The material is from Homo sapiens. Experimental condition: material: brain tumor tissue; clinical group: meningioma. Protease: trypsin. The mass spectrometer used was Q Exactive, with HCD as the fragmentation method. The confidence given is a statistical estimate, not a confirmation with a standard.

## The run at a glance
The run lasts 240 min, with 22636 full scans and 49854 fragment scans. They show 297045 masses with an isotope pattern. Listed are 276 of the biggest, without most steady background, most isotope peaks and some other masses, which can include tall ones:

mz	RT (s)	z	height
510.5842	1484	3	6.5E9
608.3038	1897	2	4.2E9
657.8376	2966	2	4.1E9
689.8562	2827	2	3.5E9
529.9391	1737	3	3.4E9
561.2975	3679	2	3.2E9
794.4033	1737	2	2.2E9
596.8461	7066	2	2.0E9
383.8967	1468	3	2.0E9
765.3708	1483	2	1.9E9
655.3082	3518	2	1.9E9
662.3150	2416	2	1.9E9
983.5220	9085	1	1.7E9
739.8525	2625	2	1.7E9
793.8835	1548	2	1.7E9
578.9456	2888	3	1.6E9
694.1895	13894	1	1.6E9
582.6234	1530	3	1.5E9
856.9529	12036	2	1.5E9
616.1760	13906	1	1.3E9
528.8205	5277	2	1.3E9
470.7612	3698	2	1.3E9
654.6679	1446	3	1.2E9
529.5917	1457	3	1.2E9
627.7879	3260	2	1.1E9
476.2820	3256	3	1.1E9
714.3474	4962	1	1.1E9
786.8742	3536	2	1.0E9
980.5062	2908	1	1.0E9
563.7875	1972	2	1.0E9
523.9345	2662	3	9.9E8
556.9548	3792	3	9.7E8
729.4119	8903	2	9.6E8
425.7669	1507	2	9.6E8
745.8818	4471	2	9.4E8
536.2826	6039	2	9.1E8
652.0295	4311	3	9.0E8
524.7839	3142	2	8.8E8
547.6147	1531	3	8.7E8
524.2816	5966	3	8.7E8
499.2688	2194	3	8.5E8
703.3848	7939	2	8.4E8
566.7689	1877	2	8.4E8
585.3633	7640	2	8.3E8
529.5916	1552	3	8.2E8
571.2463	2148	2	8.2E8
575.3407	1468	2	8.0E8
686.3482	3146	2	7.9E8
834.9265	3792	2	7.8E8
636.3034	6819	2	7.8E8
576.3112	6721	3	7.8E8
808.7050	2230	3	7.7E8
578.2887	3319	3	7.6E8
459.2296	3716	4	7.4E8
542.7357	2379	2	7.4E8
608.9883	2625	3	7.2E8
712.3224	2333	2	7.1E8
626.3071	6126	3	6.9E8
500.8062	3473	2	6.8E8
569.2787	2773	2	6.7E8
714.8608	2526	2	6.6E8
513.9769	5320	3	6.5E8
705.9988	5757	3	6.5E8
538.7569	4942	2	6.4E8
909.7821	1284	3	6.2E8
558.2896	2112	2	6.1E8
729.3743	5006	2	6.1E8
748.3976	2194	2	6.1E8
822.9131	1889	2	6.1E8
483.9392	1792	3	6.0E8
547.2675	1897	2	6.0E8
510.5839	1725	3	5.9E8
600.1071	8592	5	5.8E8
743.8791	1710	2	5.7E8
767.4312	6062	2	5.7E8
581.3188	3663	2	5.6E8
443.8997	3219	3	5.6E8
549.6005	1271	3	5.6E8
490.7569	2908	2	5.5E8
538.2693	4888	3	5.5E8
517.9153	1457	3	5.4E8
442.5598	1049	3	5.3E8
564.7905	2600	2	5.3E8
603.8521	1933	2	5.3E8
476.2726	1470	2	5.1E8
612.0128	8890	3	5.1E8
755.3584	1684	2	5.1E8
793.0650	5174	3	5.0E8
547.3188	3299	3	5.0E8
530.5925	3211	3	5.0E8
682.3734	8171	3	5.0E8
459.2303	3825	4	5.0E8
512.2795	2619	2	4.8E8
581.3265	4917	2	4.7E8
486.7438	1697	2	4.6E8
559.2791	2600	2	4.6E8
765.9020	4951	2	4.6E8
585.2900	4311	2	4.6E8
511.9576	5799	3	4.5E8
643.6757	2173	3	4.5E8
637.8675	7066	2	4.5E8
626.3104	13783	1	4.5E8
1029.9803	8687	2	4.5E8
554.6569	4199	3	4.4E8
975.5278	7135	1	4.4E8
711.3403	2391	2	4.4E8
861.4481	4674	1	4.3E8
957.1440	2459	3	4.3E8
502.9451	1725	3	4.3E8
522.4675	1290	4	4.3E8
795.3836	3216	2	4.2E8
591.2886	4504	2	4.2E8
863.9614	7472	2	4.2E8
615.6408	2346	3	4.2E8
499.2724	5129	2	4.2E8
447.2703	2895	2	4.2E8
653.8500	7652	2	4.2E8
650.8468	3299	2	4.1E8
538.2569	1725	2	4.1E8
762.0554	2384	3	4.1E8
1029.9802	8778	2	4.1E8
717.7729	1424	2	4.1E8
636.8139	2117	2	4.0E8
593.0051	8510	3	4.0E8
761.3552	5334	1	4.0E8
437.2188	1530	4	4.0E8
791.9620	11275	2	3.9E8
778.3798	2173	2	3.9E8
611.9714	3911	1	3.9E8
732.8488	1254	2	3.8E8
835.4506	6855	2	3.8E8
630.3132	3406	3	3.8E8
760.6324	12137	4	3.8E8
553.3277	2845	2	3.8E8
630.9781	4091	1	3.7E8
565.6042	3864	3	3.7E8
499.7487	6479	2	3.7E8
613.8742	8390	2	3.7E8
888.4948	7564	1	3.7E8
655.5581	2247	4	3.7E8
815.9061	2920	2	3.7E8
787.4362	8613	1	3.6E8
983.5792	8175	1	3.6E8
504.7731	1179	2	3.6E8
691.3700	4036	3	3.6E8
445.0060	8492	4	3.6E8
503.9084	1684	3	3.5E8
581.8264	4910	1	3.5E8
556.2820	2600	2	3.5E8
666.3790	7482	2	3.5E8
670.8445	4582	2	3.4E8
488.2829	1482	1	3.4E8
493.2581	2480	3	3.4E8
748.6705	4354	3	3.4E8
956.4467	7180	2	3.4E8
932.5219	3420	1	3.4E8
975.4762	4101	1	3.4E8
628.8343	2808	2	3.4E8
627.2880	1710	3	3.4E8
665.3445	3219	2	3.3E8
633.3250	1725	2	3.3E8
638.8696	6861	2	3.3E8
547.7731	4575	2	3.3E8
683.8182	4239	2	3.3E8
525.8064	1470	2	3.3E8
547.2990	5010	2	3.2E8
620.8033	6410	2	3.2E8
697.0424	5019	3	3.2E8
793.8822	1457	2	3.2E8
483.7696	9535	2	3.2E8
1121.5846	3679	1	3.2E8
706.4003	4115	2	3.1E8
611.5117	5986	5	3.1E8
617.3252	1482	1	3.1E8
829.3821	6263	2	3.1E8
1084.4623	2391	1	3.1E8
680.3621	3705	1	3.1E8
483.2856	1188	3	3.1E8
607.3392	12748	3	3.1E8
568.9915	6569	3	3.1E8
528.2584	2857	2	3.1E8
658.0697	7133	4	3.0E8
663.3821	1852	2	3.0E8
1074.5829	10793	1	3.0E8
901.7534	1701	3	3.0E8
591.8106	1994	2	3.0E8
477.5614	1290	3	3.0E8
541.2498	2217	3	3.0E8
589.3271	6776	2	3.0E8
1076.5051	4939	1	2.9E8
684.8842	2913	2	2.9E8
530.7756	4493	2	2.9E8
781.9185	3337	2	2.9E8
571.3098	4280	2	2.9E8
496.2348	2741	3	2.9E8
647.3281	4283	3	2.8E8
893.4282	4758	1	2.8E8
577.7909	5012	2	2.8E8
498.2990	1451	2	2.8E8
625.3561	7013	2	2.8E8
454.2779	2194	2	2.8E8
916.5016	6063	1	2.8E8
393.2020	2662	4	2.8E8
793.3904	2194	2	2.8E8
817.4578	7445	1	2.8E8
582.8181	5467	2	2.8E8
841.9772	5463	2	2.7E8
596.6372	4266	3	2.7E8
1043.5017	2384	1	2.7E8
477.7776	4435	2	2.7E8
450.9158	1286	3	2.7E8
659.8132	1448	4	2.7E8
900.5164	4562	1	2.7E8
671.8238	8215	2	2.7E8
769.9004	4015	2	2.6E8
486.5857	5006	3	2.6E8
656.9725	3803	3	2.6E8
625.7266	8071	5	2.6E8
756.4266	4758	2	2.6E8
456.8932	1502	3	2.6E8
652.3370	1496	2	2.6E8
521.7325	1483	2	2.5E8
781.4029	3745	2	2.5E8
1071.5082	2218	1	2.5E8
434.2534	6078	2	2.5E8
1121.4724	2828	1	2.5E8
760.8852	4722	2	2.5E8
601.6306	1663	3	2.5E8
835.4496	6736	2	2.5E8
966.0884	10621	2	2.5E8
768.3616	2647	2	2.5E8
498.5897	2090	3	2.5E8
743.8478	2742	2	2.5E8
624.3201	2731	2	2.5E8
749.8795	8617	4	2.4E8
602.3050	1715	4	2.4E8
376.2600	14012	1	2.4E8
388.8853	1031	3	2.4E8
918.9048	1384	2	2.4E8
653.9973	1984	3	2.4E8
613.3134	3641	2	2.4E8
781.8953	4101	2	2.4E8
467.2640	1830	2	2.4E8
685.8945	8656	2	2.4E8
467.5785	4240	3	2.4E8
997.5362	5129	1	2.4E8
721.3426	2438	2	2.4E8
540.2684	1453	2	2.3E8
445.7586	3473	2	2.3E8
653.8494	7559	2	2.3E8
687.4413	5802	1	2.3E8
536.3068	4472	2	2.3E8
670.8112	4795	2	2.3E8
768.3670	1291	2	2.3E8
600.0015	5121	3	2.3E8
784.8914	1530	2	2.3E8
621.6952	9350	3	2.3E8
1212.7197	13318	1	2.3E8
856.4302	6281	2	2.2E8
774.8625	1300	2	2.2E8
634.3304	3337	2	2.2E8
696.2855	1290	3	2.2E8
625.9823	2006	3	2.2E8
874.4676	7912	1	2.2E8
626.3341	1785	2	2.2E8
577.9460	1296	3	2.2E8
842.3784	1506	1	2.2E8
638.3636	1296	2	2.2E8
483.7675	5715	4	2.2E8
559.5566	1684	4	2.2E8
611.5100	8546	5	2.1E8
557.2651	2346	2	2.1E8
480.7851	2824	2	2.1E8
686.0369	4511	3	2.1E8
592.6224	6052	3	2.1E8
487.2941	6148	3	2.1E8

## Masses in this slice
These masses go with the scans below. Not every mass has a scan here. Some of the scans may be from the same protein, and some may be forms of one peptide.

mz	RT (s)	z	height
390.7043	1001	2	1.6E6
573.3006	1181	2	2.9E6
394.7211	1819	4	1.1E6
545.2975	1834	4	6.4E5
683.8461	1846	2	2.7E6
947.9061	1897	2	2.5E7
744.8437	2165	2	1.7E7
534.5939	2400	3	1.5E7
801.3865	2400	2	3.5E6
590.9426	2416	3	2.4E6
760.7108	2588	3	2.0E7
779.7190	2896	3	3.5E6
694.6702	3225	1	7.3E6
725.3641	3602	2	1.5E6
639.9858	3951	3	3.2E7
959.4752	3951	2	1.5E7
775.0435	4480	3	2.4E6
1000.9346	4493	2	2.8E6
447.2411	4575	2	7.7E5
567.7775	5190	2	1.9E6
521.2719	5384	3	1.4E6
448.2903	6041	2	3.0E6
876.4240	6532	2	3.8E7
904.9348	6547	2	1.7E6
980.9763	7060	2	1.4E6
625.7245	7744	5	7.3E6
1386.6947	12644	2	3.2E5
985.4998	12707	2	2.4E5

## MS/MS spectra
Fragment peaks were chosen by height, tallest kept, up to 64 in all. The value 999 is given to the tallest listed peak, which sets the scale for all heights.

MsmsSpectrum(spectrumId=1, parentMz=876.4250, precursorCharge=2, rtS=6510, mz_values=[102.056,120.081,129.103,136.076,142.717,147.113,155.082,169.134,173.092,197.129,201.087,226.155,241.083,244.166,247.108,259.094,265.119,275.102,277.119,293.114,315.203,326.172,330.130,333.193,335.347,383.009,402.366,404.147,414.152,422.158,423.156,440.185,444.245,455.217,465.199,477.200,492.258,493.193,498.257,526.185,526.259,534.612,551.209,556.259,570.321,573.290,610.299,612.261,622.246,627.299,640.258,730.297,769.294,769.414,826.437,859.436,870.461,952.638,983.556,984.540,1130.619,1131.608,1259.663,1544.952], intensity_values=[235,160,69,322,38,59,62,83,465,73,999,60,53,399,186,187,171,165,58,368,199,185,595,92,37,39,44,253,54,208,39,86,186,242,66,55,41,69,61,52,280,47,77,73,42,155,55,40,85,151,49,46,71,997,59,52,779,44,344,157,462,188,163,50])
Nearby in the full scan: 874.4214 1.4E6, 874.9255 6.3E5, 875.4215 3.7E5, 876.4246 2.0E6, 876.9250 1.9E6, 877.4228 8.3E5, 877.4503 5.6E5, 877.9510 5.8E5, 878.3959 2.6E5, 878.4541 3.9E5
Identified fragments: y(1) = 147.113, y(2) = 244.166, y(3) = 315.203, y(4) = 444.245, y(5) = 573.290, y(7) = 769.414, y(8) = 870.461, y(9) = 983.556, y(10) = 1130.619, y(11) = 1259.663, b(2) = 201.087, b(3) = 330.130, b(4) = 493.193, b(5) = 622.246, b(6) = 769.294, y(1)-H2O = 129.103, y(2)-H2O = 226.155, y(5)-NH3 = 556.259, a(2) = 173.092, a(4) = 465.199, internal PV-CO = 169.134, internal PV = 197.129, internal EE-H2O = 241.083, internal EE = 259.094, internal EY-CO = 265.119, internal EY-H2O = 275.102, internal EF = 277.119, internal EY = 293.114, internal PVE = 326.172, internal EEY-H2O = 404.147, internal EEY = 422.158, internal YEF = 440.185, internal PVEE = 455.217, immonium E = 102.056, immonium F = 120.081, immonium Y = 136.076
Peptide: AEEYEFLTPVEEAPK
Posterior probability: 0.99
From: Rho GDP-dissociation inhibitor 1 (ARHGDIA, P52565)

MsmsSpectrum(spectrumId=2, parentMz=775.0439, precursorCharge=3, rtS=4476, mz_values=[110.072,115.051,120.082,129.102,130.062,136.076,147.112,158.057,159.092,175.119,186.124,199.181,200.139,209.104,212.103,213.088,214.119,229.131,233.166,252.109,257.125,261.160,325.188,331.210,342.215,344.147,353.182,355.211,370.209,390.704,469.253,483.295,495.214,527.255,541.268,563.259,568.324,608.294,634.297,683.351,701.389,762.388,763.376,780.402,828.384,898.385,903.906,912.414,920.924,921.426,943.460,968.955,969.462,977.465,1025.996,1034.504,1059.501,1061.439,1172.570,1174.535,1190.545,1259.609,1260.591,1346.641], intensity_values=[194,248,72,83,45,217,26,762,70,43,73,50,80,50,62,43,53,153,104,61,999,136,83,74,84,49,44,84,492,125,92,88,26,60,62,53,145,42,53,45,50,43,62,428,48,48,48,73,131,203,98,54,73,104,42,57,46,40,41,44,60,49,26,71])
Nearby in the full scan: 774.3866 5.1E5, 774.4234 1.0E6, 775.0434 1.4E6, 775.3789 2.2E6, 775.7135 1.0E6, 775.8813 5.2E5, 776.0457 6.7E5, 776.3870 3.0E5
Identified fragments: y(1) = 147.112, y(3) = 355.211, y(4) = 469.253, y(5) = 568.324, y(6) = 683.351, y(7) = 780.402, y(7) 2+ = 390.704, y(8) = 943.460, y(10) = 1172.570, y(11) = 1259.609, y(12) = 1346.641, y(16) 2+ = 920.924, y(17) 2+ = 977.465, b(1) = 158.057, b(2) = 257.125, b(3) = 370.209, b(4) = 483.295, y(1)-H2O = 129.102, y(2)-H2O = 200.139, y(7)-H2O = 762.388, y(7)-NH3 = 763.376, y(9)-H2O 2+ = 527.255, y(16)-NH3 2+ = 912.414, y(17)-NH3 2+ = 968.955, b(3)-NH3 = 353.182, a(1) = 130.062, a(2) = 229.131, a(3) = 342.215, internal VN-CO = 186.124, internal HA = 209.104, internal PD = 213.088, internal VN = 214.119, internal NH = 252.109, internal WGNH = 495.214, internal PDVNH = 563.259, internal PDVNHA = 634.297, immonium H = 110.072, immonium Y = 136.076, immonium W = 159.092, y(16) 2+ M+1 = 921.426, y(17)-NH3 2+ M+1 = 969.462
Peptide: (carb)-NVIIWGNHSSTQYPDVNHAK
Posterior probability: 0.90
From: Malate dehydrogenase, cytoplasmic (MDH1, P40925)

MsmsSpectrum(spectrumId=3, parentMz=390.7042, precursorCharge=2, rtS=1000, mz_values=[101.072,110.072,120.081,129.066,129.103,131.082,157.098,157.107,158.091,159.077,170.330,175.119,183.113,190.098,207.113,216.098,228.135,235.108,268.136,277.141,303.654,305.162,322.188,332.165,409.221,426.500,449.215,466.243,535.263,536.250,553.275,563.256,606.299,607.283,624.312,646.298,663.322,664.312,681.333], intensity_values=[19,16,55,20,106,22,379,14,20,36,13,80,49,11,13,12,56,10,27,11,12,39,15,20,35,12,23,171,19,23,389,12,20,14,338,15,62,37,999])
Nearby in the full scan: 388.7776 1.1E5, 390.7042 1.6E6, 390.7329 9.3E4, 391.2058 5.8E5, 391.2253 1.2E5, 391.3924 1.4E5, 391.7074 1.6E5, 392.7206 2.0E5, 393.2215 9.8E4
Identified fragments: y(1) = 175.119, y(2) = 322.188, y(3) = 409.221, y(4) = 466.243, y(5) = 553.275, y(5) 2+ = 277.141, y(6) = 624.312, y(7) = 681.333, b(2) = 157.098, b(3) = 228.135, y(1)-H2O = 157.107, y(1)-NH3 = 158.091, y(2)-NH3 = 305.162, y(4)-NH3 = 449.215, y(5)-H2O = 535.263, y(5)-NH3 = 536.250, y(5)-H2O 2+ = 268.136, y(6)-NH3 = 607.283, y(6)-H2O 2+ = 303.654, y(7)-H2O = 663.322, y(7)-NH3 = 664.312, y(7)-H2O 2+ = 332.165, a(2) = 129.103, internal GA-CO = 101.072, internal GA = 129.066, internal AS-CO = 131.082, internal AS = 159.077, internal SF-CO = 207.113, internal GAS = 216.098, internal SF = 235.108, immonium F = 120.081
Peptide: VGASGSFR
Posterior probability: 0.99
From: Histone H1.0 (H1-0, P07305)

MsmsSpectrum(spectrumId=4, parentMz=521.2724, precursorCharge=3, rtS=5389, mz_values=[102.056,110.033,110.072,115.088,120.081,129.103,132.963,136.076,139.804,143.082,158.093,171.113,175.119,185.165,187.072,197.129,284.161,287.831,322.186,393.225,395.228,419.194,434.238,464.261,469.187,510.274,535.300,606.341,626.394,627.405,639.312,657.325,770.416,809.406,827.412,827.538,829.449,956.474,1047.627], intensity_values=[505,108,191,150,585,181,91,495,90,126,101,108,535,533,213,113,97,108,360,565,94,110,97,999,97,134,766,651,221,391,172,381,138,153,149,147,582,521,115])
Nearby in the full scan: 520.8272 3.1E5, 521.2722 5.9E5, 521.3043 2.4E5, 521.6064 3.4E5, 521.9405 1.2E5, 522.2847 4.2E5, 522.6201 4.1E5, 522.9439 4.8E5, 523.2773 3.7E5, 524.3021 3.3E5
Identified fragments: y(1) = 175.119, y(2) = 322.186, y(3) = 393.225, y(4) = 464.261, y(5) = 535.300, y(6) = 606.341, b(5) = 657.325, b(6) = 770.416, b(7) = 827.412, b(8) = 956.474, y(1)-NH3 = 158.093, b(4)-H2O = 510.274, b(5)-H2O = 639.312, b(7)-H2O = 809.406, a(1) = 102.056, internal AA-CO = 115.088, internal AA = 143.082, internal LG = 171.113, internal GE = 187.072, immonium F = 120.081
Peptide: ELREELGEAAAAFR
Posterior probability: 0.99
From: U8 snoRNA-decapping enzyme (NUDT16, Q96DE0)

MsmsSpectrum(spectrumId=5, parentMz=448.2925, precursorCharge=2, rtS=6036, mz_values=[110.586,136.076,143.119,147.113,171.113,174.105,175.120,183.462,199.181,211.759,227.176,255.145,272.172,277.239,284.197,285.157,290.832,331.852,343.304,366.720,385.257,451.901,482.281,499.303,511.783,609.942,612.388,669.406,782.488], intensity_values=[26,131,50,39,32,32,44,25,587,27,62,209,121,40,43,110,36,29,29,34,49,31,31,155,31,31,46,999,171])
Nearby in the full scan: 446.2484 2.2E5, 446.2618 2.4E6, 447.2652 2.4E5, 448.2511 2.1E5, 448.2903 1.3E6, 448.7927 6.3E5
Identified fragments: y(1) = 175.120, y(2) = 272.172, y(3) = 385.257, y(4) = 499.303, y(5) = 612.388, y(6) = 669.406, y(7) = 782.488, b(2) = 227.176, b(3) = 284.197, y(2)-NH3 = 255.145, a(2) = 199.181, internal LG-CO = 143.119, internal LG = 171.113, internal GLN = 285.157
Peptide: LLGLNLPR
Posterior probability: 0.99
From: Sulfate transporter (SLC26A2, P50443)

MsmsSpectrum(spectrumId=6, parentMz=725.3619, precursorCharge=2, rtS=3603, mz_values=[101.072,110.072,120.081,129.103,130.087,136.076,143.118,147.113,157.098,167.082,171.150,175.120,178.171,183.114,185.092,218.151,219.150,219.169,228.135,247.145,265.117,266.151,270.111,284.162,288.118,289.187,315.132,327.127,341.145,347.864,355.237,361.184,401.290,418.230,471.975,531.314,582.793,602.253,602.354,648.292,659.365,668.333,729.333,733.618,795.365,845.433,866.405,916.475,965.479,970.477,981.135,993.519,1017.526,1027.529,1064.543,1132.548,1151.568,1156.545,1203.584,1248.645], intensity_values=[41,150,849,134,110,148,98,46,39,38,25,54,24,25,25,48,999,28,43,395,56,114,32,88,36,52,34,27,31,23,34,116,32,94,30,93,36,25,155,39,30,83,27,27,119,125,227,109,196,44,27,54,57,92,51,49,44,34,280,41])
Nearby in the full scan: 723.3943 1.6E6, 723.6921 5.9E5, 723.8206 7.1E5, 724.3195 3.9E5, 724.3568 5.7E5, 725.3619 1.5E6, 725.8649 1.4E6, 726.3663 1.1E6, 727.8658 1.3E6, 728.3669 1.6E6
Identified fragments: y(1) = 147.113, y(2) = 218.151, y(3) = 289.187, y(4) = 418.230, y(5) = 531.314, y(6) = 602.354, y(8) = 845.433, y(9) = 916.475, y(10) = 1017.526, y(11) = 1132.548, y(12) = 1203.584, b(2) = 247.145, y(1)-H2O = 129.103, y(1)-NH3 = 130.087, a(2) = 219.150, internal ADT-H2O = 270.111, internal ADT = 288.118, internal ANE = 315.132, immonium F = 120.081
Peptide: FVADTANEALEAAK
Posterior probability: 0.99
From: Succinate--CoA ligase [GDP-forming] subunit beta, mitochondrial (SUCLG2, Q96I99)

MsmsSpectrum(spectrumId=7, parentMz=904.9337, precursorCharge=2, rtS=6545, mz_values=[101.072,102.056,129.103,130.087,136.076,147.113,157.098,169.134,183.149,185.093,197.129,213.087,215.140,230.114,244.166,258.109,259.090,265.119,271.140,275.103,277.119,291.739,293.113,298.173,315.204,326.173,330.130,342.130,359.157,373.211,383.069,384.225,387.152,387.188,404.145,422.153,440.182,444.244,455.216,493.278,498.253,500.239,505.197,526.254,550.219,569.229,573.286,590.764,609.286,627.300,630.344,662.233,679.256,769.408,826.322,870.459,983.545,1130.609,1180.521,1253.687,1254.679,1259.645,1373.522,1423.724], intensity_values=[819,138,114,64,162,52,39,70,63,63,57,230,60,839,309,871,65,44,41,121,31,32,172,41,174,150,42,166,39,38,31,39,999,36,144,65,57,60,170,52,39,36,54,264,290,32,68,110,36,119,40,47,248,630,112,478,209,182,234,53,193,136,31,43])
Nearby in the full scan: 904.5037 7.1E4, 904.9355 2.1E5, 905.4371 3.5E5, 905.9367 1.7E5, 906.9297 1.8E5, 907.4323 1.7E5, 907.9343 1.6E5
Relative to scan 1, this peptide measures about 57.02 Da heavier. Recurring here: that scan's y(3), y(4), y(5), y(7), y(8), y(9), y(10) and y(11). Moved by the same mass: that scan's b(2) to 258.109, b(3) to 387.152, b(4) to 550.219, b(5) to 679.256, b(6) to 826.322.
Identified fragments: y(1) = 147.113, y(2) = 244.166, y(3) = 315.204, y(4) = 444.244, y(5) = 573.286, y(7) = 769.408, y(8) = 870.459, y(9) = 983.545, y(10) = 1130.609, y(11) = 1259.645, b(2) = 258.109, b(3) = 387.152, b(4) = 550.219, b(5) = 679.256, b(6) = 826.322, y(1)-H2O = 129.103, y(1)-NH3 = 130.087, y(3)-NH3 = 298.173, a(1) = 101.072, a(2) = 230.114, a(3) = 359.157, internal PV-CO = 169.134, internal PV = 197.129, internal LT = 215.140, internal EY-CO = 265.119, internal EY-H2O = 275.103, internal EF = 277.119, internal EY = 293.113, internal PVE = 326.173, internal EEA = 330.130, internal EEY-H2O = 404.145, internal EEY = 422.153, internal YEF = 440.182, internal PVEE = 455.216, internal PVEEA = 526.254, internal EYEF = 569.229, immonium E = 102.056, immonium Y = 136.076
Peptide: (cam)-AEEYEFLTPVEEAPK
Posterior probability: 0.70
From: Rho GDP-dissociation inhibitor 1 (ARHGDIA, P52565), if the peptide is right

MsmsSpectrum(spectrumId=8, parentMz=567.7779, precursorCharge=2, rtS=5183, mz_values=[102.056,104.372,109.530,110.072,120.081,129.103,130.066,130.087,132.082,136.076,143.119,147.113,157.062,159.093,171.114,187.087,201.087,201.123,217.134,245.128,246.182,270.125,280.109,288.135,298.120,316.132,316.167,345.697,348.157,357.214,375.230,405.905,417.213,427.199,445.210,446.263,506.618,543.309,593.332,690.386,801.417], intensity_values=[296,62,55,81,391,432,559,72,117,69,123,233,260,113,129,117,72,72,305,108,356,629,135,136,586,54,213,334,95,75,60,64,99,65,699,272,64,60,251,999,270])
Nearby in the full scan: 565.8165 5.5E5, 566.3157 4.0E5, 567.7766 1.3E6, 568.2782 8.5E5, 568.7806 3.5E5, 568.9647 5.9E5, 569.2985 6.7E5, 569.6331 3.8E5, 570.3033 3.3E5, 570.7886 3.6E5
Identified fragments: y(1) = 147.113, y(2) = 246.182, y(3) = 375.230, y(4) = 446.263, y(5) = 593.332, y(6) = 690.386, y(6) 2+ = 345.697, b(2) = 316.132, y(1)-H2O = 129.103, y(1)-NH3 = 130.087, y(3)-H2O = 357.214, y(7)-H2O = 801.417, b(2)-H2O = 298.120, a(1) = 102.056, a(2) = 288.135, internal AE = 201.087, internal PF-CO = 217.134, internal PF = 245.128, internal PFA = 316.167, internal FAE = 348.157, internal EPFA = 445.210, immonium F = 120.081, immonium W = 159.093
Peptide: EWEPFAEVK
Posterior probability: 0.99
From: Thrombospondin type-1 domain-containing protein 4 (THSD4, Q6ZMP0)

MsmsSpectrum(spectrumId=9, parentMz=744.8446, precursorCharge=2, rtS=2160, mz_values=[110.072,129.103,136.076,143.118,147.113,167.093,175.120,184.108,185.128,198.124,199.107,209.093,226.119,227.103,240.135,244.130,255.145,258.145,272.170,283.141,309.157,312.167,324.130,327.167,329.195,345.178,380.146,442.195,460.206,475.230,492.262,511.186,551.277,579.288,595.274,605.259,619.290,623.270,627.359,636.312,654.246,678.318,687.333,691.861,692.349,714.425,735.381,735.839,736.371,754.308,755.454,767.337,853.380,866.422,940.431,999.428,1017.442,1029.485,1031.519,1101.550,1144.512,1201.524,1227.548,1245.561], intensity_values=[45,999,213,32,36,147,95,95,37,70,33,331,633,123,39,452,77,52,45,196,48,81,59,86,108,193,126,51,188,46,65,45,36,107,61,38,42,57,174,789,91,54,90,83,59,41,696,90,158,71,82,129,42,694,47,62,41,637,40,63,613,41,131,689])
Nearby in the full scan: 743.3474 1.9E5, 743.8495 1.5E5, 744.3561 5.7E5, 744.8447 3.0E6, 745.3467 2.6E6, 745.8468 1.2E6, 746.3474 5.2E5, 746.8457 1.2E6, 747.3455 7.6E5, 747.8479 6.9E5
Identified fragments: y(1) = 175.120, y(2) = 272.170, y(3) = 329.195, y(4) = 492.262, y(5) = 579.288, y(6) = 636.312, y(7) = 735.381, y(8) = 866.422, y(9) = 1029.485, y(10) = 1144.512, y(11) = 1245.561, y(12) 2+ = 687.333, b(2) = 244.130, b(3) = 345.178, b(4) = 460.206, b(5) = 623.270, b(6) = 754.308, b(7) = 853.380, y(2)-NH3 = 255.145, y(3)-NH3 = 312.167, y(4)-NH3 = 475.230, y(6)-NH3 = 619.290, y(11)-H2O = 1227.548, b(2)-H2O = 226.119, b(2)-NH3 = 227.103, b(3)-H2O = 327.167, b(4)-H2O = 442.195, b(5)-H2O = 605.259, a(5) = 595.274, prec-H2O 2+ = 735.839, internal TDY = 380.146, internal TDYM = 511.186, immonium Y = 136.076
Peptide: DKTDYMVGSYGPR
Posterior probability: 0.99
From: Rho GDP-dissociation inhibitor 1 (ARHGDIA, P52565)

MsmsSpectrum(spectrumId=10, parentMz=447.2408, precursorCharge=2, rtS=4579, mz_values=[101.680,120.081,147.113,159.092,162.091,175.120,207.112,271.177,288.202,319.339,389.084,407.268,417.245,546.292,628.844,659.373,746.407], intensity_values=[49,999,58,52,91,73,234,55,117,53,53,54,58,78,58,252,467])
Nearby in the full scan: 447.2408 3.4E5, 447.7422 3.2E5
Identified fragments: y(1) = 175.120, y(2) = 288.202, y(3) = 417.245, y(4) = 546.292, y(5) = 659.373, y(6) = 746.407, y(2)-NH3 = 271.177, a(2) = 207.112, immonium F = 120.081
Peptide: FSLEELR
Posterior probability: 0.99
From: Large ribosomal subunit protein eL13 (RPL13, P26373)

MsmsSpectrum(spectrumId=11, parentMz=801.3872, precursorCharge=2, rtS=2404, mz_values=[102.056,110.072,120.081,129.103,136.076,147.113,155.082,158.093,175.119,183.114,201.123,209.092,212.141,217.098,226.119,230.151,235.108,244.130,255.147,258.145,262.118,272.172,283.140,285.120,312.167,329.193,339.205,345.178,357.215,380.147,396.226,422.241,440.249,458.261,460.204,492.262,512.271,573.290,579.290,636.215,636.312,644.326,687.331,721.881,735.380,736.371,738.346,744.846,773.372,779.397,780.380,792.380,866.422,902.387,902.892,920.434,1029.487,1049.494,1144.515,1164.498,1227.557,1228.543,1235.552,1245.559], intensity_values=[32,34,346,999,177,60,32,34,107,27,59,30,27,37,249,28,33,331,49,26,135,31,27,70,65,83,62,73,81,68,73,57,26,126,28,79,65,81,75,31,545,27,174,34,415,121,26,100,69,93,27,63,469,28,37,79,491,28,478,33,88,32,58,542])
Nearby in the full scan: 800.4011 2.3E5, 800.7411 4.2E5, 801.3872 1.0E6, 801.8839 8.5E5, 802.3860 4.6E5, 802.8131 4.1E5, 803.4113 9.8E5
Against scan 9, the neutral mass is about 113.09 Da heavier. Recurring here: scan 9's y(5), y(6), y(7), y(8), y(9), y(10), y(11) and y(12) 2+. Moved by the same mass: scan 9's b(2) to 357.215 (b(3) here), b(3) to 458.261 (b(4) here), b(4) to 573.290 (b(5) here).
Identified fragments: y(1) = 175.119, y(2) = 272.172, y(3) = 329.193, y(4) = 492.262, y(5) = 579.290, y(6) = 636.312, y(7) = 735.380, y(8) = 866.422, y(9) = 1029.487, y(10) = 1144.515, y(11) = 1245.559, y(12) 2+ = 687.331, y(13) 2+ = 744.846, b(3) = 357.215, b(4) = 458.261, b(5) = 573.290, y(1)-NH3 = 158.093, y(2)-NH3 = 255.147, y(3)-NH3 = 312.167, y(11)-H2O = 1227.557, y(11)-NH3 = 1228.543, b(3)-H2O = 339.205, b(4)-H2O = 440.249, a(2) = 201.123, prec-H2O 2+ = 792.380, internal GP = 155.082, internal KT-H2O = 212.141, internal KT = 230.151, internal DK = 244.130, internal DKT = 345.178, internal TDY = 380.147, internal DKTD = 460.204, immonium Y = 136.076
Peptide: IDKTDYMVGSYGPR
Posterior probability: 0.99
From: Rho GDP-dissociation inhibitor 1 (ARHGDIA, P52565)

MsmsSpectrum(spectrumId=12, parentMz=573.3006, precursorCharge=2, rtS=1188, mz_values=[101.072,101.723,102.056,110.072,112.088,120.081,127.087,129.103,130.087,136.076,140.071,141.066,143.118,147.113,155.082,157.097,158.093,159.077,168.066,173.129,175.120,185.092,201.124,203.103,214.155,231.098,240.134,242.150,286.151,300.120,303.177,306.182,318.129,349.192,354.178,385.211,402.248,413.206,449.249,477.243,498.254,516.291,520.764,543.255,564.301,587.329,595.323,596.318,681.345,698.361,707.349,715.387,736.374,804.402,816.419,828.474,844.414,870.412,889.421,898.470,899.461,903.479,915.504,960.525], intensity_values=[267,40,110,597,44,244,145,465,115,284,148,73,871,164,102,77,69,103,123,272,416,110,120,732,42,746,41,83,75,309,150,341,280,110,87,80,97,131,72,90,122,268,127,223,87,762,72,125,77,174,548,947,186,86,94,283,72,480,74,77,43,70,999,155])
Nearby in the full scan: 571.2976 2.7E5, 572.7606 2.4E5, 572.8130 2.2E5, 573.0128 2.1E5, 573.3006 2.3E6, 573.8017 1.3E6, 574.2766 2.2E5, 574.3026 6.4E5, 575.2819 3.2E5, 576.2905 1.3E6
Identified fragments: y(1) = 175.120, y(2) = 303.177, y(3) = 402.248, y(4) = 516.291, y(5) = 587.329, y(6) = 715.387, y(7) = 828.474, y(8) = 915.504, b(2) = 231.098, b(3) = 318.129, y(1)-NH3 = 158.093, y(2)-NH3 = 286.151, y(6)-NH3 = 698.361, y(8)-NH3 = 898.470, y(8)-H2O 2+ = 449.249, b(3)-H2O = 300.120, b(4)-H2O = 413.206, a(2) = 203.103, prec-H2O 2+ = 564.301, internal SL-CO = 173.129, internal SL = 201.124, internal LQ-CO = 214.155, internal LQ = 242.150, immonium Q = 101.072, immonium E = 102.056, immonium R-NH3 = 112.088
Peptide: TESLQANVQR
Posterior probability: 0.99
From: Large ribosomal subunit protein eL13 (RPL13, P26373)

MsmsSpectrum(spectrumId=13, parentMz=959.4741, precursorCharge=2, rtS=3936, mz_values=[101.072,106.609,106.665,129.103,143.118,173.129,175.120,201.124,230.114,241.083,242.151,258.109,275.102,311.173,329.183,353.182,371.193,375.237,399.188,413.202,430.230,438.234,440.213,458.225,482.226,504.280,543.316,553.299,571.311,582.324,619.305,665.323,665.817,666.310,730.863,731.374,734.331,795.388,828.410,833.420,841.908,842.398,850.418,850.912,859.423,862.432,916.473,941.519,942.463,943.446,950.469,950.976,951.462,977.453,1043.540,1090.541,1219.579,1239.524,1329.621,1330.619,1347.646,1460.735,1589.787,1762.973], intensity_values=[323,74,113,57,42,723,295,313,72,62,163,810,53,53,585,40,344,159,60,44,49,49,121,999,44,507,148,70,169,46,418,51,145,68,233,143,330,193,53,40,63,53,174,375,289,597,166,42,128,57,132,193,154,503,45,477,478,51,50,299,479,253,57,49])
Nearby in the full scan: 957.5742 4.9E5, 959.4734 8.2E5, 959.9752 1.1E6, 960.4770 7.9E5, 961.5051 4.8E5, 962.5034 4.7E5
Identified fragments: y(1) = 175.120, y(3) = 375.237, y(4) = 504.280, y(5) = 619.305, y(6) = 734.331, y(7) = 862.432, y(8) = 977.453, y(9) = 1090.541, y(10) = 1219.579, y(11) = 1347.646, y(12) = 1460.735, y(12) 2+ = 730.863, y(13) = 1589.787, y(13) 2+ = 795.388, y(14) 2+ = 859.423, b(2) = 201.124, b(3) = 329.183, b(4) = 458.225, b(5) = 571.311, b(7) = 828.410, y(11)-H2O = 1329.621, y(11)-NH3 = 1330.619, y(11)-H2O 2+ = 665.323, y(11)-NH3 2+ = 665.817, y(14)-H2O 2+ = 850.418, y(14)-NH3 2+ = 850.912, b(3)-H2O = 311.173, b(4)-H2O = 440.213, b(5)-H2O = 553.299, a(2) = 173.129, a(4) = 430.230, a(5) = 543.316, prec-H2O 2+ = 950.469, prec-NH3 2+ = 950.976, internal QE-CO = 230.114, internal IQ = 242.151, internal QE = 258.109, internal IQE-H2O = 353.182, internal IQE = 371.193, immonium Q = 101.072
Peptide: SIQEIQELDKDDESLR
Posterior probability: 0.99
From: Rho GDP-dissociation inhibitor 1 (ARHGDIA, P52565)

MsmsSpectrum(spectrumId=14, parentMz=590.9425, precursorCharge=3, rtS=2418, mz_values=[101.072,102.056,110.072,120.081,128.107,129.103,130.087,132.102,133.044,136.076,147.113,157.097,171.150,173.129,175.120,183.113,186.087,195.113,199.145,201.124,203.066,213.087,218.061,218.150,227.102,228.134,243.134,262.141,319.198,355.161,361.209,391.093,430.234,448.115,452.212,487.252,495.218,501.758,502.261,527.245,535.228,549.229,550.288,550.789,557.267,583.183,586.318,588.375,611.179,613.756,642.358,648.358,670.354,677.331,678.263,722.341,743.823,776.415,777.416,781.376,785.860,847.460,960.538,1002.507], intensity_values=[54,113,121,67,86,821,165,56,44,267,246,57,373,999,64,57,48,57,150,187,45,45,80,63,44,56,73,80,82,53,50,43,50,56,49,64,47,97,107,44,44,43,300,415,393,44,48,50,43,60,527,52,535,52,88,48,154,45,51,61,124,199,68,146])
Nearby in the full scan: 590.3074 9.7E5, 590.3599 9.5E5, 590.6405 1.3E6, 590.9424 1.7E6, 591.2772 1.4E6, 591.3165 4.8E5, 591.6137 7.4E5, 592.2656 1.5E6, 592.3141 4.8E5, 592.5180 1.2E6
Identified fragments: y(1) = 147.113, y(2) = 262.141, y(3) = 361.209, y(5) = 588.375, y(8) = 847.460, y(9) = 960.538, y(12) 2+ = 677.331, y(14) 2+ = 785.860, b(2) = 201.124, y(1)-H2O = 129.103, y(1)-NH3 = 130.087, b(2)-H2O = 183.113, a(2) = 173.129, internal C(cam)DD = 391.093, internal SDKV = 430.234, internal GC(cam)DD = 448.115, immonium C(cam) = 133.044, immonium Y = 136.076
Peptide: SIGC(cam)DDYLGSDKVVDK
Posterior probability: 0.90
From: Thrombospondin type-1 domain-containing protein 4 (THSD4, Q6ZMP0)

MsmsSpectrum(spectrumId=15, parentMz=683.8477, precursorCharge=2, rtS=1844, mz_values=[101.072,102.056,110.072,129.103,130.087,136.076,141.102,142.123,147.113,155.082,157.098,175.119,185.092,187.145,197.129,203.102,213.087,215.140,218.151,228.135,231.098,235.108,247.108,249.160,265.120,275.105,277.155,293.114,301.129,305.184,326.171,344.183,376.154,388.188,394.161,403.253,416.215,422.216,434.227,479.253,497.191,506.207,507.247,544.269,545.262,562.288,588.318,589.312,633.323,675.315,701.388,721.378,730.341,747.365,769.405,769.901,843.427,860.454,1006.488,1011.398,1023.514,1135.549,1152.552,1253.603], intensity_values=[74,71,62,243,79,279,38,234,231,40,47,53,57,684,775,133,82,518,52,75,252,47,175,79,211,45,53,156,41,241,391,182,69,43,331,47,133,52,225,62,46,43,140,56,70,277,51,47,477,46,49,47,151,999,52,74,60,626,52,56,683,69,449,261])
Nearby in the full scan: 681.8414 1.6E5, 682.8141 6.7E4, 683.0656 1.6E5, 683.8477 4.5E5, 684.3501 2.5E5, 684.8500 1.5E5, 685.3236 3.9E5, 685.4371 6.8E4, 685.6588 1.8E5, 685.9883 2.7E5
Identified fragments: y(1) = 147.113, y(2) = 218.151, y(3) = 305.184, y(4) = 434.227, y(5) = 562.288, y(6) = 633.323, y(7) = 747.365, y(8) = 860.454, y(9) = 1023.514, y(10) = 1152.552, y(11) = 1253.603, b(2) = 215.140, b(3) = 344.183, b(4) = 507.247, y(1)-H2O = 129.103, y(1)-NH3 = 130.087, y(4)-H2O = 416.215, y(5)-H2O = 544.269, y(5)-NH3 = 545.262, y(7)-NH3 = 730.341, y(8)-NH3 = 843.427, y(8)-NH3 2+ = 422.216, y(9)-NH3 = 1006.488, b(2)-H2O = 197.129, b(3)-H2O = 326.171, a(2) = 187.145, a(4) = 479.253, internal TE-CO = 203.102, internal TE-H2O = 213.087, internal LN = 228.135, internal TE = 231.098, internal YL-CO = 249.160, internal EY-CO = 265.120, internal EY-H2O = 275.105, internal YL = 277.155, internal EY = 293.114, internal TEY-H2O = 376.154, internal TEY = 394.161, immonium Q = 101.072, immonium E = 102.056, immonium Y = 136.076
Peptide: ITEYLNAQESAK
Posterior probability: 0.99
From: Staphylococcal nuclease domain-containing protein 1 (SND1, Q7KZF4)

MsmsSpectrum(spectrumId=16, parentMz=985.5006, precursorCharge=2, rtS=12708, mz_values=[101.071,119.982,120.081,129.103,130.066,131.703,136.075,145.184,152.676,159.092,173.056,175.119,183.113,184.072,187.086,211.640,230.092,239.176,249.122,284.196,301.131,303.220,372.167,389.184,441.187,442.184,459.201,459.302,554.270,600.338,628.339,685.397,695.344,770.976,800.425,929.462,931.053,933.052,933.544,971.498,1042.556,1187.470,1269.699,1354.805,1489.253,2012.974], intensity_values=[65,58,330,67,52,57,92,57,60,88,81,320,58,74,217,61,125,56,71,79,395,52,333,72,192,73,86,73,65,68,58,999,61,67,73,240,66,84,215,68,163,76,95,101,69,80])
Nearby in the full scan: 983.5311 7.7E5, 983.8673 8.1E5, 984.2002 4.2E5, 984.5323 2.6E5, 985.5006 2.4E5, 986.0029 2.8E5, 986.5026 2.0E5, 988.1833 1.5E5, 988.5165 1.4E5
Identified fragments: y(1) = 175.119, y(2) = 303.220, y(4) = 459.302, y(6) = 685.397, y(7) = 800.425, y(8) = 929.462, y(9) = 1042.556, y(11) = 1269.699, b(1) = 230.092, b(2) = 301.131, b(3) = 372.167, b(4) = 459.201, b(4)-H2O = 441.187, b(5)-H2O = 554.270, immonium W = 159.092
Peptide: (carb)-WAASLENLLEDPEGVKR
Posterior probability: 0.90
From: Regulator of G-protein signaling 10 (RGS10, O43665)

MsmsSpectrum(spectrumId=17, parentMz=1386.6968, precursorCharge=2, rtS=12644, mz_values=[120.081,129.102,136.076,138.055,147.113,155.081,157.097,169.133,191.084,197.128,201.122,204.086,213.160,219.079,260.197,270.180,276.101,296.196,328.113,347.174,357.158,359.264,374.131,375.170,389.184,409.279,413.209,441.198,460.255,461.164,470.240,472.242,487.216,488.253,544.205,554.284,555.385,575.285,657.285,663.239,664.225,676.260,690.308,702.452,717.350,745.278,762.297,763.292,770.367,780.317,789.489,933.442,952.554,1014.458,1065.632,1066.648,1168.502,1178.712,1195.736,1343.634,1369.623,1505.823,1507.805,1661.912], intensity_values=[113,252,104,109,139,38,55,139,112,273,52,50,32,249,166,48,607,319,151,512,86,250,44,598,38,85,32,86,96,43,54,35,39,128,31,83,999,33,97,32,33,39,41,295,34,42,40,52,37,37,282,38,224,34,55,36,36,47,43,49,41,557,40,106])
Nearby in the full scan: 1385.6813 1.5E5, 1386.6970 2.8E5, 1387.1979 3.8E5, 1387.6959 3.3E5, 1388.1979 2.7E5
Identified fragments: y(1) = 147.113, y(2) = 260.197, y(3) = 359.264, y(5) = 555.385, y(6) = 702.452, y(7) = 789.489, y(8) = 952.554, y(9) = 1065.632, y(10) = 1178.712, y(13) = 1505.823, y(15) = 1661.912, b(2) = 219.079, b(3) = 276.101, b(4) = 375.170, b(5) = 488.253, b(6) = 575.285, b(7) = 690.308, b(12) = 1168.502, y(1)-H2O = 129.102, b(4)-H2O = 357.158, b(5)-H2O = 470.240, a(2) = 191.084, a(4) = 347.174, a(5) = 460.255, internal GV = 157.097, internal VP-CO = 169.133, internal VP = 197.128, internal IS = 201.122, internal VI = 213.160, internal GVI = 270.180, internal PVV = 296.196, internal PDD = 328.113, internal SDGN = 374.131, internal PVVI = 409.279, internal PDDL = 441.198, internal PDDLL = 554.284, immonium F = 120.081, immonium Y = 136.076
Peptide: SMGVISDGNSYGVPDDLLYSFPVVIK
Posterior probability: 0.99
From: Malate dehydrogenase, cytoplasmic (MDH1, P40925)

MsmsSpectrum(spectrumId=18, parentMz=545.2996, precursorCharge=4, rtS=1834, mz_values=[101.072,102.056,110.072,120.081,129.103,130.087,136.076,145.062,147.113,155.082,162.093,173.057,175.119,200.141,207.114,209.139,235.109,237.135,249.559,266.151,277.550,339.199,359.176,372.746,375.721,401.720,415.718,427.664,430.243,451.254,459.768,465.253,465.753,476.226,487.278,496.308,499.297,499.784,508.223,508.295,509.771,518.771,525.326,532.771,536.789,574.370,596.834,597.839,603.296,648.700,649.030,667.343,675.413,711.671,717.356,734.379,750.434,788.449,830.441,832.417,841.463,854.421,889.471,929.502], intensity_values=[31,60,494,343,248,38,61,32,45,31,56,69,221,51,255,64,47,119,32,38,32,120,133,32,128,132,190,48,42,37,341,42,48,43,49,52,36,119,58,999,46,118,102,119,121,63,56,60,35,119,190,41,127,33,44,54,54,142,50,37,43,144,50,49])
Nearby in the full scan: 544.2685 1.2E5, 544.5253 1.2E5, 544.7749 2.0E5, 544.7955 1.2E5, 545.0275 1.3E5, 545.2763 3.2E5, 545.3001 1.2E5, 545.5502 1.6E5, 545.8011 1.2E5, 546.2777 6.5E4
Identified fragments: y(1) = 175.119, y(4) = 525.326, y(6) = 750.434, y(6) 2+ = 375.721, y(8) 2+ = 459.768, y(9) 2+ = 508.295, y(9) 3+ = 339.199, y(17) 3+ = 648.700, b(2) = 235.109, b(8) 2+ = 476.226, b(9) 2+ = 532.771, y(8)-NH3 2+ = 451.254, y(9)-NH3 2+ = 499.784, a(2) = 207.114, internal PPA = 266.151, immonium Q = 101.072, immonium H = 110.072, immonium F = 120.081, y(17) 3+ M+1 = 649.030
Peptide: FSPHRPDNLVPPAPQPPRR
Posterior probability: 0.90
From: Thrombospondin type-1 domain-containing protein 4 (THSD4, Q6ZMP0)

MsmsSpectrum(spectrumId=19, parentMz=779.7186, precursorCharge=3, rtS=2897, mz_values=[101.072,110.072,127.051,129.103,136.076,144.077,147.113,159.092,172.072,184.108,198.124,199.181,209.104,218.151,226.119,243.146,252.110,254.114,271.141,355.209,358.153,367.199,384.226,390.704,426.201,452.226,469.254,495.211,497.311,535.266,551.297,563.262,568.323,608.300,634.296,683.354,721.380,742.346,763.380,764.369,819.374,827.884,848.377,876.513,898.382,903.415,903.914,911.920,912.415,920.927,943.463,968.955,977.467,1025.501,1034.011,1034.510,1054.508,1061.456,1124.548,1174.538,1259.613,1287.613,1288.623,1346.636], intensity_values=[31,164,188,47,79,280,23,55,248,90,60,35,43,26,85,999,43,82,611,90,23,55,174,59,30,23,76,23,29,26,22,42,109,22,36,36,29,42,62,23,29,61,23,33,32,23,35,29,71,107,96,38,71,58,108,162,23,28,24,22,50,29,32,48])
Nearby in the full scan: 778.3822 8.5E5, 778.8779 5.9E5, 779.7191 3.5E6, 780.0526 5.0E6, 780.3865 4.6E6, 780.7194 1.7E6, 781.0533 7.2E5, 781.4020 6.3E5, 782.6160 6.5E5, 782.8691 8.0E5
Against scan 2, this peptide measures about 14.02 Da heavier. Shared peaks include that scan's y(5), y(6), y(7) 2+, y(8), y(11), y(12), y(16) 2+ and y(17) 2+. Moved by the same mass: scan 2's b(2) to 271.141, b(3) to 384.226, b(4) to 497.311.
Identified fragments: y(1) = 147.113, y(2) = 218.151, y(3) = 355.209, y(4) = 469.254, y(5) = 568.323, y(6) = 683.354, y(7) 2+ = 390.704, y(8) = 943.463, y(11) = 1259.613, y(12) = 1346.636, y(13) 2+ = 742.346, y(15) 2+ = 827.884, y(16) 2+ = 920.927, y(17) 2+ = 977.467, y(18) 2+ = 1034.011, b(1) = 172.072, b(2) = 271.141, b(3) = 384.226, b(4) = 497.311, y(1)-H2O = 129.103, y(4)-NH3 = 452.226, y(5)-NH3 = 551.297, y(7)-NH3 = 763.380, y(9)-NH3 = 1054.508, y(16)-H2O 2+ = 911.920, y(16)-NH3 2+ = 912.415, y(17)-NH3 2+ = 968.955, y(18)-NH3 2+ = 1025.501, b(2)-NH3 = 254.114, b(3)-NH3 = 367.199, a(1) = 144.077, a(2) = 243.146, internal HA = 209.104, internal NH = 252.110, internal WGN = 358.153, internal PDVN = 426.201, internal WGNH = 495.211, internal PDVNH = 563.262, internal PDVNHA = 634.296, immonium Q = 101.072, immonium H = 110.072, immonium Y = 136.076, immonium W = 159.092, y(18) 2+ M+1 = 1034.510
Peptide: (cam)-NVIIWGNHSSTQYPDVNHAK
Posterior probability: 0.85
From: Malate dehydrogenase, cytoplasmic (MDH1, P40925)

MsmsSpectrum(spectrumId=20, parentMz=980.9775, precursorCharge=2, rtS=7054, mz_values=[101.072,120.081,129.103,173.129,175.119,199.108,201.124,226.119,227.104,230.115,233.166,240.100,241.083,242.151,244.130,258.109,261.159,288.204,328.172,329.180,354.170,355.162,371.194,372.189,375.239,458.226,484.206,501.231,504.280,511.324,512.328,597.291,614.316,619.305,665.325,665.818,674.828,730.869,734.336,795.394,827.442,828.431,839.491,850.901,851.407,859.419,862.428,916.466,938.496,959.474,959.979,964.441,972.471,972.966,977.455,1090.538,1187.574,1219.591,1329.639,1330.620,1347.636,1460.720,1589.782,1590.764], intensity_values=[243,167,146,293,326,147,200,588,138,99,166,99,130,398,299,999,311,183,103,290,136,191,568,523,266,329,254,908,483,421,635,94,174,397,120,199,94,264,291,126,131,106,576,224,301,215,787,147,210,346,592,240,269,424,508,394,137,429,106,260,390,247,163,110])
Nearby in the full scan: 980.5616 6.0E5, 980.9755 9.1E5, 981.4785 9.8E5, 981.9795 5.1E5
Relative to scan 13, this peptide measures about 43.01 Da heavier. The peaks in common include scan 13's y(9), y(10), y(11), y(12), y(12) 2+, y(13), y(13) 2+ and y(14) 2+. Shifted by that mass: that scan's b(2) to 244.130, b(3) to 372.189, b(4) to 501.231, b(5) to 614.316.
Identified fragments: y(1) = 175.119, y(2) = 288.204, y(3) = 375.239, y(4) = 504.280, y(5) = 619.305, y(6) = 734.336, y(7) = 862.428, y(8) = 977.455, y(9) = 1090.538, y(10) = 1219.591, y(11) = 1347.636, y(12) = 1460.720, y(12) 2+ = 730.869, y(13) = 1589.782, y(13) 2+ = 795.394, y(14) 2+ = 859.419, b(2) = 244.130, b(3) = 372.189, b(4) = 501.231, b(5) = 614.316, y(11)-H2O = 1329.639, y(11)-NH3 = 1330.620, y(11)-H2O 2+ = 665.325, y(11)-NH3 2+ = 665.818, y(14)-NH3 2+ = 850.901, b(2)-H2O = 226.119, b(3)-NH3 = 355.162, b(4)-NH3 = 484.206, b(5)-NH3 = 597.291, prec-NH3 2+ = 972.471, internal SL-CO = 173.129, internal SL = 201.124, internal QE-CO = 230.115, internal QE-H2O = 240.100, internal IQ = 242.151, internal QE = 258.109, internal IQE = 371.194, immonium Q = 101.072, y(14)-NH3 2+ M+1 = 851.407, prec-NH3 2+ M+1 = 972.966
Peptide: (carb)-SIQEIQELDKDDESLR
Posterior probability: 0.90
From: Rho GDP-dissociation inhibitor 1 (ARHGDIA, P52565)

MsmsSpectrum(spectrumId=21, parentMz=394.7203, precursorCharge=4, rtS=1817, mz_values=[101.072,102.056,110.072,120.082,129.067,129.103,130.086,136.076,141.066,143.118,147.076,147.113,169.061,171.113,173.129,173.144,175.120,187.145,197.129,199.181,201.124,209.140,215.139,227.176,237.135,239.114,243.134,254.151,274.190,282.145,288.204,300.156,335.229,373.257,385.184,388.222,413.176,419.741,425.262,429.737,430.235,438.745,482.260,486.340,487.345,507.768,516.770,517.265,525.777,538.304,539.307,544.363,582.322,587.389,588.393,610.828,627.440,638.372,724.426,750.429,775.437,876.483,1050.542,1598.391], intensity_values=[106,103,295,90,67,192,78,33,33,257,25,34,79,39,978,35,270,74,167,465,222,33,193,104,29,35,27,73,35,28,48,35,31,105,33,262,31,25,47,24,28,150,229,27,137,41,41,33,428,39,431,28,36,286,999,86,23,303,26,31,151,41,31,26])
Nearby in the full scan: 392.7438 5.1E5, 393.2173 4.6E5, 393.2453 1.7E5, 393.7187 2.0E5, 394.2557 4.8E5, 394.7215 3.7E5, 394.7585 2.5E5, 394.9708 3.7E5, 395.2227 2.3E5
Identified fragments: y(1) = 175.120, y(2) = 288.204, y(3) = 425.262, y(4) = 539.307, y(5) = 638.372, y(6) = 775.437, y(6) 2+ = 388.222, y(7) = 876.483, y(7) 2+ = 438.745, y(8) 2+ = 482.260, y(9) = 1050.542, y(9) 2+ = 525.777, y(10) 2+ = 582.322, y(11) 2+ = 610.828, b(2) = 227.176, y(7)-H2O 2+ = 429.737, y(7)-NH3 2+ = 430.235, y(9)-H2O 2+ = 516.770, y(9)-NH3 2+ = 517.265, a(2) = 199.181, internal GI-CO = 143.118, internal GI = 171.113, internal IS-CO = 173.129, internal IS = 201.124, internal HV-CO = 209.140, internal LE-CO = 215.139, internal HV = 237.135, internal TH = 239.114, internal LE = 243.134, internal LEG-H2O = 282.145, internal LEG = 300.156, internal SSTH = 413.176, immonium E = 102.056, immonium H = 110.072
Peptide: LLEGISSTHVNHLR
Posterior probability: 0.99
From: Endophilin-B2 (SH3GLB2, Q9NR46)

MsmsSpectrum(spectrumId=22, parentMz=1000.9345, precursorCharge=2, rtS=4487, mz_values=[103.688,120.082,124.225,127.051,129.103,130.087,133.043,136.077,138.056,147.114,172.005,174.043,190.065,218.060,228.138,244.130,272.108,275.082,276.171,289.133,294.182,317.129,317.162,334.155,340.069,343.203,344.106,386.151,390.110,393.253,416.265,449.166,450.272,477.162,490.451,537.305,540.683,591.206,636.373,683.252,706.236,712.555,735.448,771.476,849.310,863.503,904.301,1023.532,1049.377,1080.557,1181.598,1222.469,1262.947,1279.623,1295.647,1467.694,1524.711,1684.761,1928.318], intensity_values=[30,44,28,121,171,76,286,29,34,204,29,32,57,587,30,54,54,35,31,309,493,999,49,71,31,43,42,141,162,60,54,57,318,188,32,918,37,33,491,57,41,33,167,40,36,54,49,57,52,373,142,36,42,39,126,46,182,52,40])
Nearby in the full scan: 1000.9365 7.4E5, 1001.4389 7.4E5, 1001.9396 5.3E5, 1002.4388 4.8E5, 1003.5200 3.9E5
Identified fragments: y(1) = 147.114, y(2) = 294.182, y(3) = 393.253, y(4) = 450.272, y(5) = 537.305, y(6) = 636.373, y(7) = 735.448, y(8) = 863.503, y(9) = 1023.532, y(10) = 1080.557, y(11) = 1181.598, y(12) = 1295.647, y(14) = 1467.694, y(15) = 1524.711, y(16) = 1684.761, b(2) = 218.060, b(3) = 317.129, b(4) = 477.162, b(6) = 591.206, b(7) = 706.236, y(1)-H2O = 129.103, y(1)-NH3 = 130.087, y(2)-H2O = 276.171, b(9)-NH3 = 904.301, a(1) = 133.043, a(2) = 190.065, a(3) = 289.133, a(4) = 449.166, internal VSG = 244.130, internal C(cam)GG = 275.082, internal C(cam)GGD = 390.110, immonium F = 120.082
Peptide: C(cam)GVC(cam)GGDNTGC(cam)QVVSGVFK
Posterior probability: 0.99
From: Thrombospondin type-1 domain-containing protein 4 (THSD4, Q6ZMP0)

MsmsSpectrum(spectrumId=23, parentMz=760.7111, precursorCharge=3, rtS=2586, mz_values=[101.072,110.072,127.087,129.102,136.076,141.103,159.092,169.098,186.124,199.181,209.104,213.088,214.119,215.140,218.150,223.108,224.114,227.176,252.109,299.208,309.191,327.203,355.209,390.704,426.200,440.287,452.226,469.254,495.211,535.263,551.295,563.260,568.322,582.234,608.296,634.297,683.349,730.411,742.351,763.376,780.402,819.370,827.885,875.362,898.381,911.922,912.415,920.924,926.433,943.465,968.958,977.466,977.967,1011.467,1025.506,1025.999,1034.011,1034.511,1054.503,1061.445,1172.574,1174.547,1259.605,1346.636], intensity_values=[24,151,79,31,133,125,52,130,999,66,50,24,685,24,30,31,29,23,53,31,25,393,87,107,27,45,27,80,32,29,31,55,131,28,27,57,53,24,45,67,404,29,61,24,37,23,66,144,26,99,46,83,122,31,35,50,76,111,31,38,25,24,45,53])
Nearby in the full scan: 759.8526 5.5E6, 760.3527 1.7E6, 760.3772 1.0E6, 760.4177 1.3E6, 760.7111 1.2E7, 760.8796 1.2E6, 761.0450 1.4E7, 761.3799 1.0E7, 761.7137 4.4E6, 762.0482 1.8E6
Relative to scan 19, this peptide measures about 57.02 Da lighter. Recurring here: that scan's y(8), y(11), y(12), y(13) 2+, y(15) 2+, y(16) 2+, y(17) 2+ and y(18) 2+. Moved by the same mass: that scan's b(2) to 214.119, b(3) to 327.203, b(4) to 440.287.
Identified fragments: y(2) = 218.150, y(3) = 355.209, y(4) = 469.254, y(5) = 568.322, y(6) = 683.349, y(7) = 780.402, y(7) 2+ = 390.704, y(8) = 943.465, y(10) = 1172.574, y(11) = 1259.605, y(12) = 1346.636, y(13) 2+ = 742.351, y(15) 2+ = 827.885, y(16) 2+ = 920.924, y(17) 2+ = 977.466, y(18) 2+ = 1034.011, b(2) = 214.119, b(3) = 327.203, b(4) = 440.287, y(1)-H2O = 129.102, y(4)-NH3 = 452.226, y(5)-NH3 = 551.295, y(7)-NH3 = 763.376, y(8)-NH3 = 926.433, y(9)-NH3 = 1054.503, y(15)-NH3 2+ = 819.370, y(16)-H2O 2+ = 911.922, y(16)-NH3 2+ = 912.415, y(17)-NH3 2+ = 968.958, b(3)-H2O = 309.191, a(2) = 186.124, a(3) = 299.208, internal II-CO = 199.181, internal HA = 209.104, internal PD = 213.088, internal NH-CO = 224.114, internal II = 227.176, internal NH = 252.109, internal PDVN = 426.200, internal WGNH = 495.211, internal PDVNH = 563.260, internal PDVNHA = 634.297, immonium Q = 101.072, immonium H = 110.072, immonium Y = 136.076, immonium W = 159.092, y(17) 2+ M+1 = 977.967, y(18) 2+ M+1 = 1034.511
Peptide: NVIIWGNHSSTQYPDVNHAK
Posterior probability: 0.99
From: Malate dehydrogenase, cytoplasmic (MDH1, P40925)

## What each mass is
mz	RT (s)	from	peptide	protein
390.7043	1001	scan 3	VGASGSFR	H1-0
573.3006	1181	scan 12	TESLQANVQR	RPL13
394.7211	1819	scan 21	LLEGISSTHVNHLR	SH3GLB2
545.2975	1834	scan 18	FSPHRPDNLVPPAPQPPRR	THSD4
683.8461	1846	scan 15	ITEYLNAQESAK	SND1
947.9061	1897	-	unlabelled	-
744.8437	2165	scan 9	DKTDYMVGSYGPR	ARHGDIA
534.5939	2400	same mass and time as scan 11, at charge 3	IDKTDYMVGSYGPR	ARHGDIA
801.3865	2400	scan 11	IDKTDYMVGSYGPR	ARHGDIA
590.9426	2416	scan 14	SIGC(cam)DDYLGSDKVVDK	THSD4
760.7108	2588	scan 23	NVIIWGNHSSTQYPDVNHAK	MDH1
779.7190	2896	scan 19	(cam)-NVIIWGNHSSTQYPDVNHAK	MDH1
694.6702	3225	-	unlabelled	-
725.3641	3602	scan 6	FVADTANEALEAAK	SUCLG2
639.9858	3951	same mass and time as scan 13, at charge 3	SIQEIQELDKDDESLR	ARHGDIA
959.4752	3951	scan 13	SIQEIQELDKDDESLR	ARHGDIA
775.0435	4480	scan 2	(carb)-NVIIWGNHSSTQYPDVNHAK	MDH1
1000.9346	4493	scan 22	C(cam)GVC(cam)GGDNTGC(cam)QVVSGVFK	THSD4
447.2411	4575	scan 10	FSLEELR	RPL13
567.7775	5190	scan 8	EWEPFAEVK	THSD4
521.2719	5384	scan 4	ELREELGEAAAAFR	NUDT16
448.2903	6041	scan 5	LLGLNLPR	SLC26A2
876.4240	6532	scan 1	AEEYEFLTPVEEAPK	ARHGDIA
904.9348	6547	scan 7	(cam)-AEEYEFLTPVEEAPK (uncertain)	ARHGDIA, if the peptide is right
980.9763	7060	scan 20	(carb)-SIQEIQELDKDDESLR	ARHGDIA
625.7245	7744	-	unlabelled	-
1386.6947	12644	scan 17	SMGVISDGNSYGVPDDLLYSFPVVIK	MDH1
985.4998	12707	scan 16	(carb)-WAASLENLLEDPEGVKR	RGS10

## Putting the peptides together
- Scans 1, 9, 11, 13 and 20: 4 peptides of Rho GDP-dissociation inhibitor 1 (ARHGDIA, P52565). These scans cover residues 34-49 and 139-167 of its 204 residues. Scan 7 may belong here too.
- Scans 2, 17, 19 and 23: 2 peptides of Malate dehydrogenase, cytoplasmic (MDH1, P40925). These scans cover residues 180-199 and 268-293 of its 334 residues.
- Scans 8, 14, 18 and 22: 4 peptides of Thrombospondin type-1 domain-containing protein 4 (THSD4, Q6ZMP0). These scans cover residues 332-340, 385-419 and 597-615 of its 1018 residues.
- Scans 10 and 12: 2 peptides of Large ribosomal subunit protein eL13 (RPL13, P26373). These scans cover residues 76-82 and 107-116 of its 211 residues.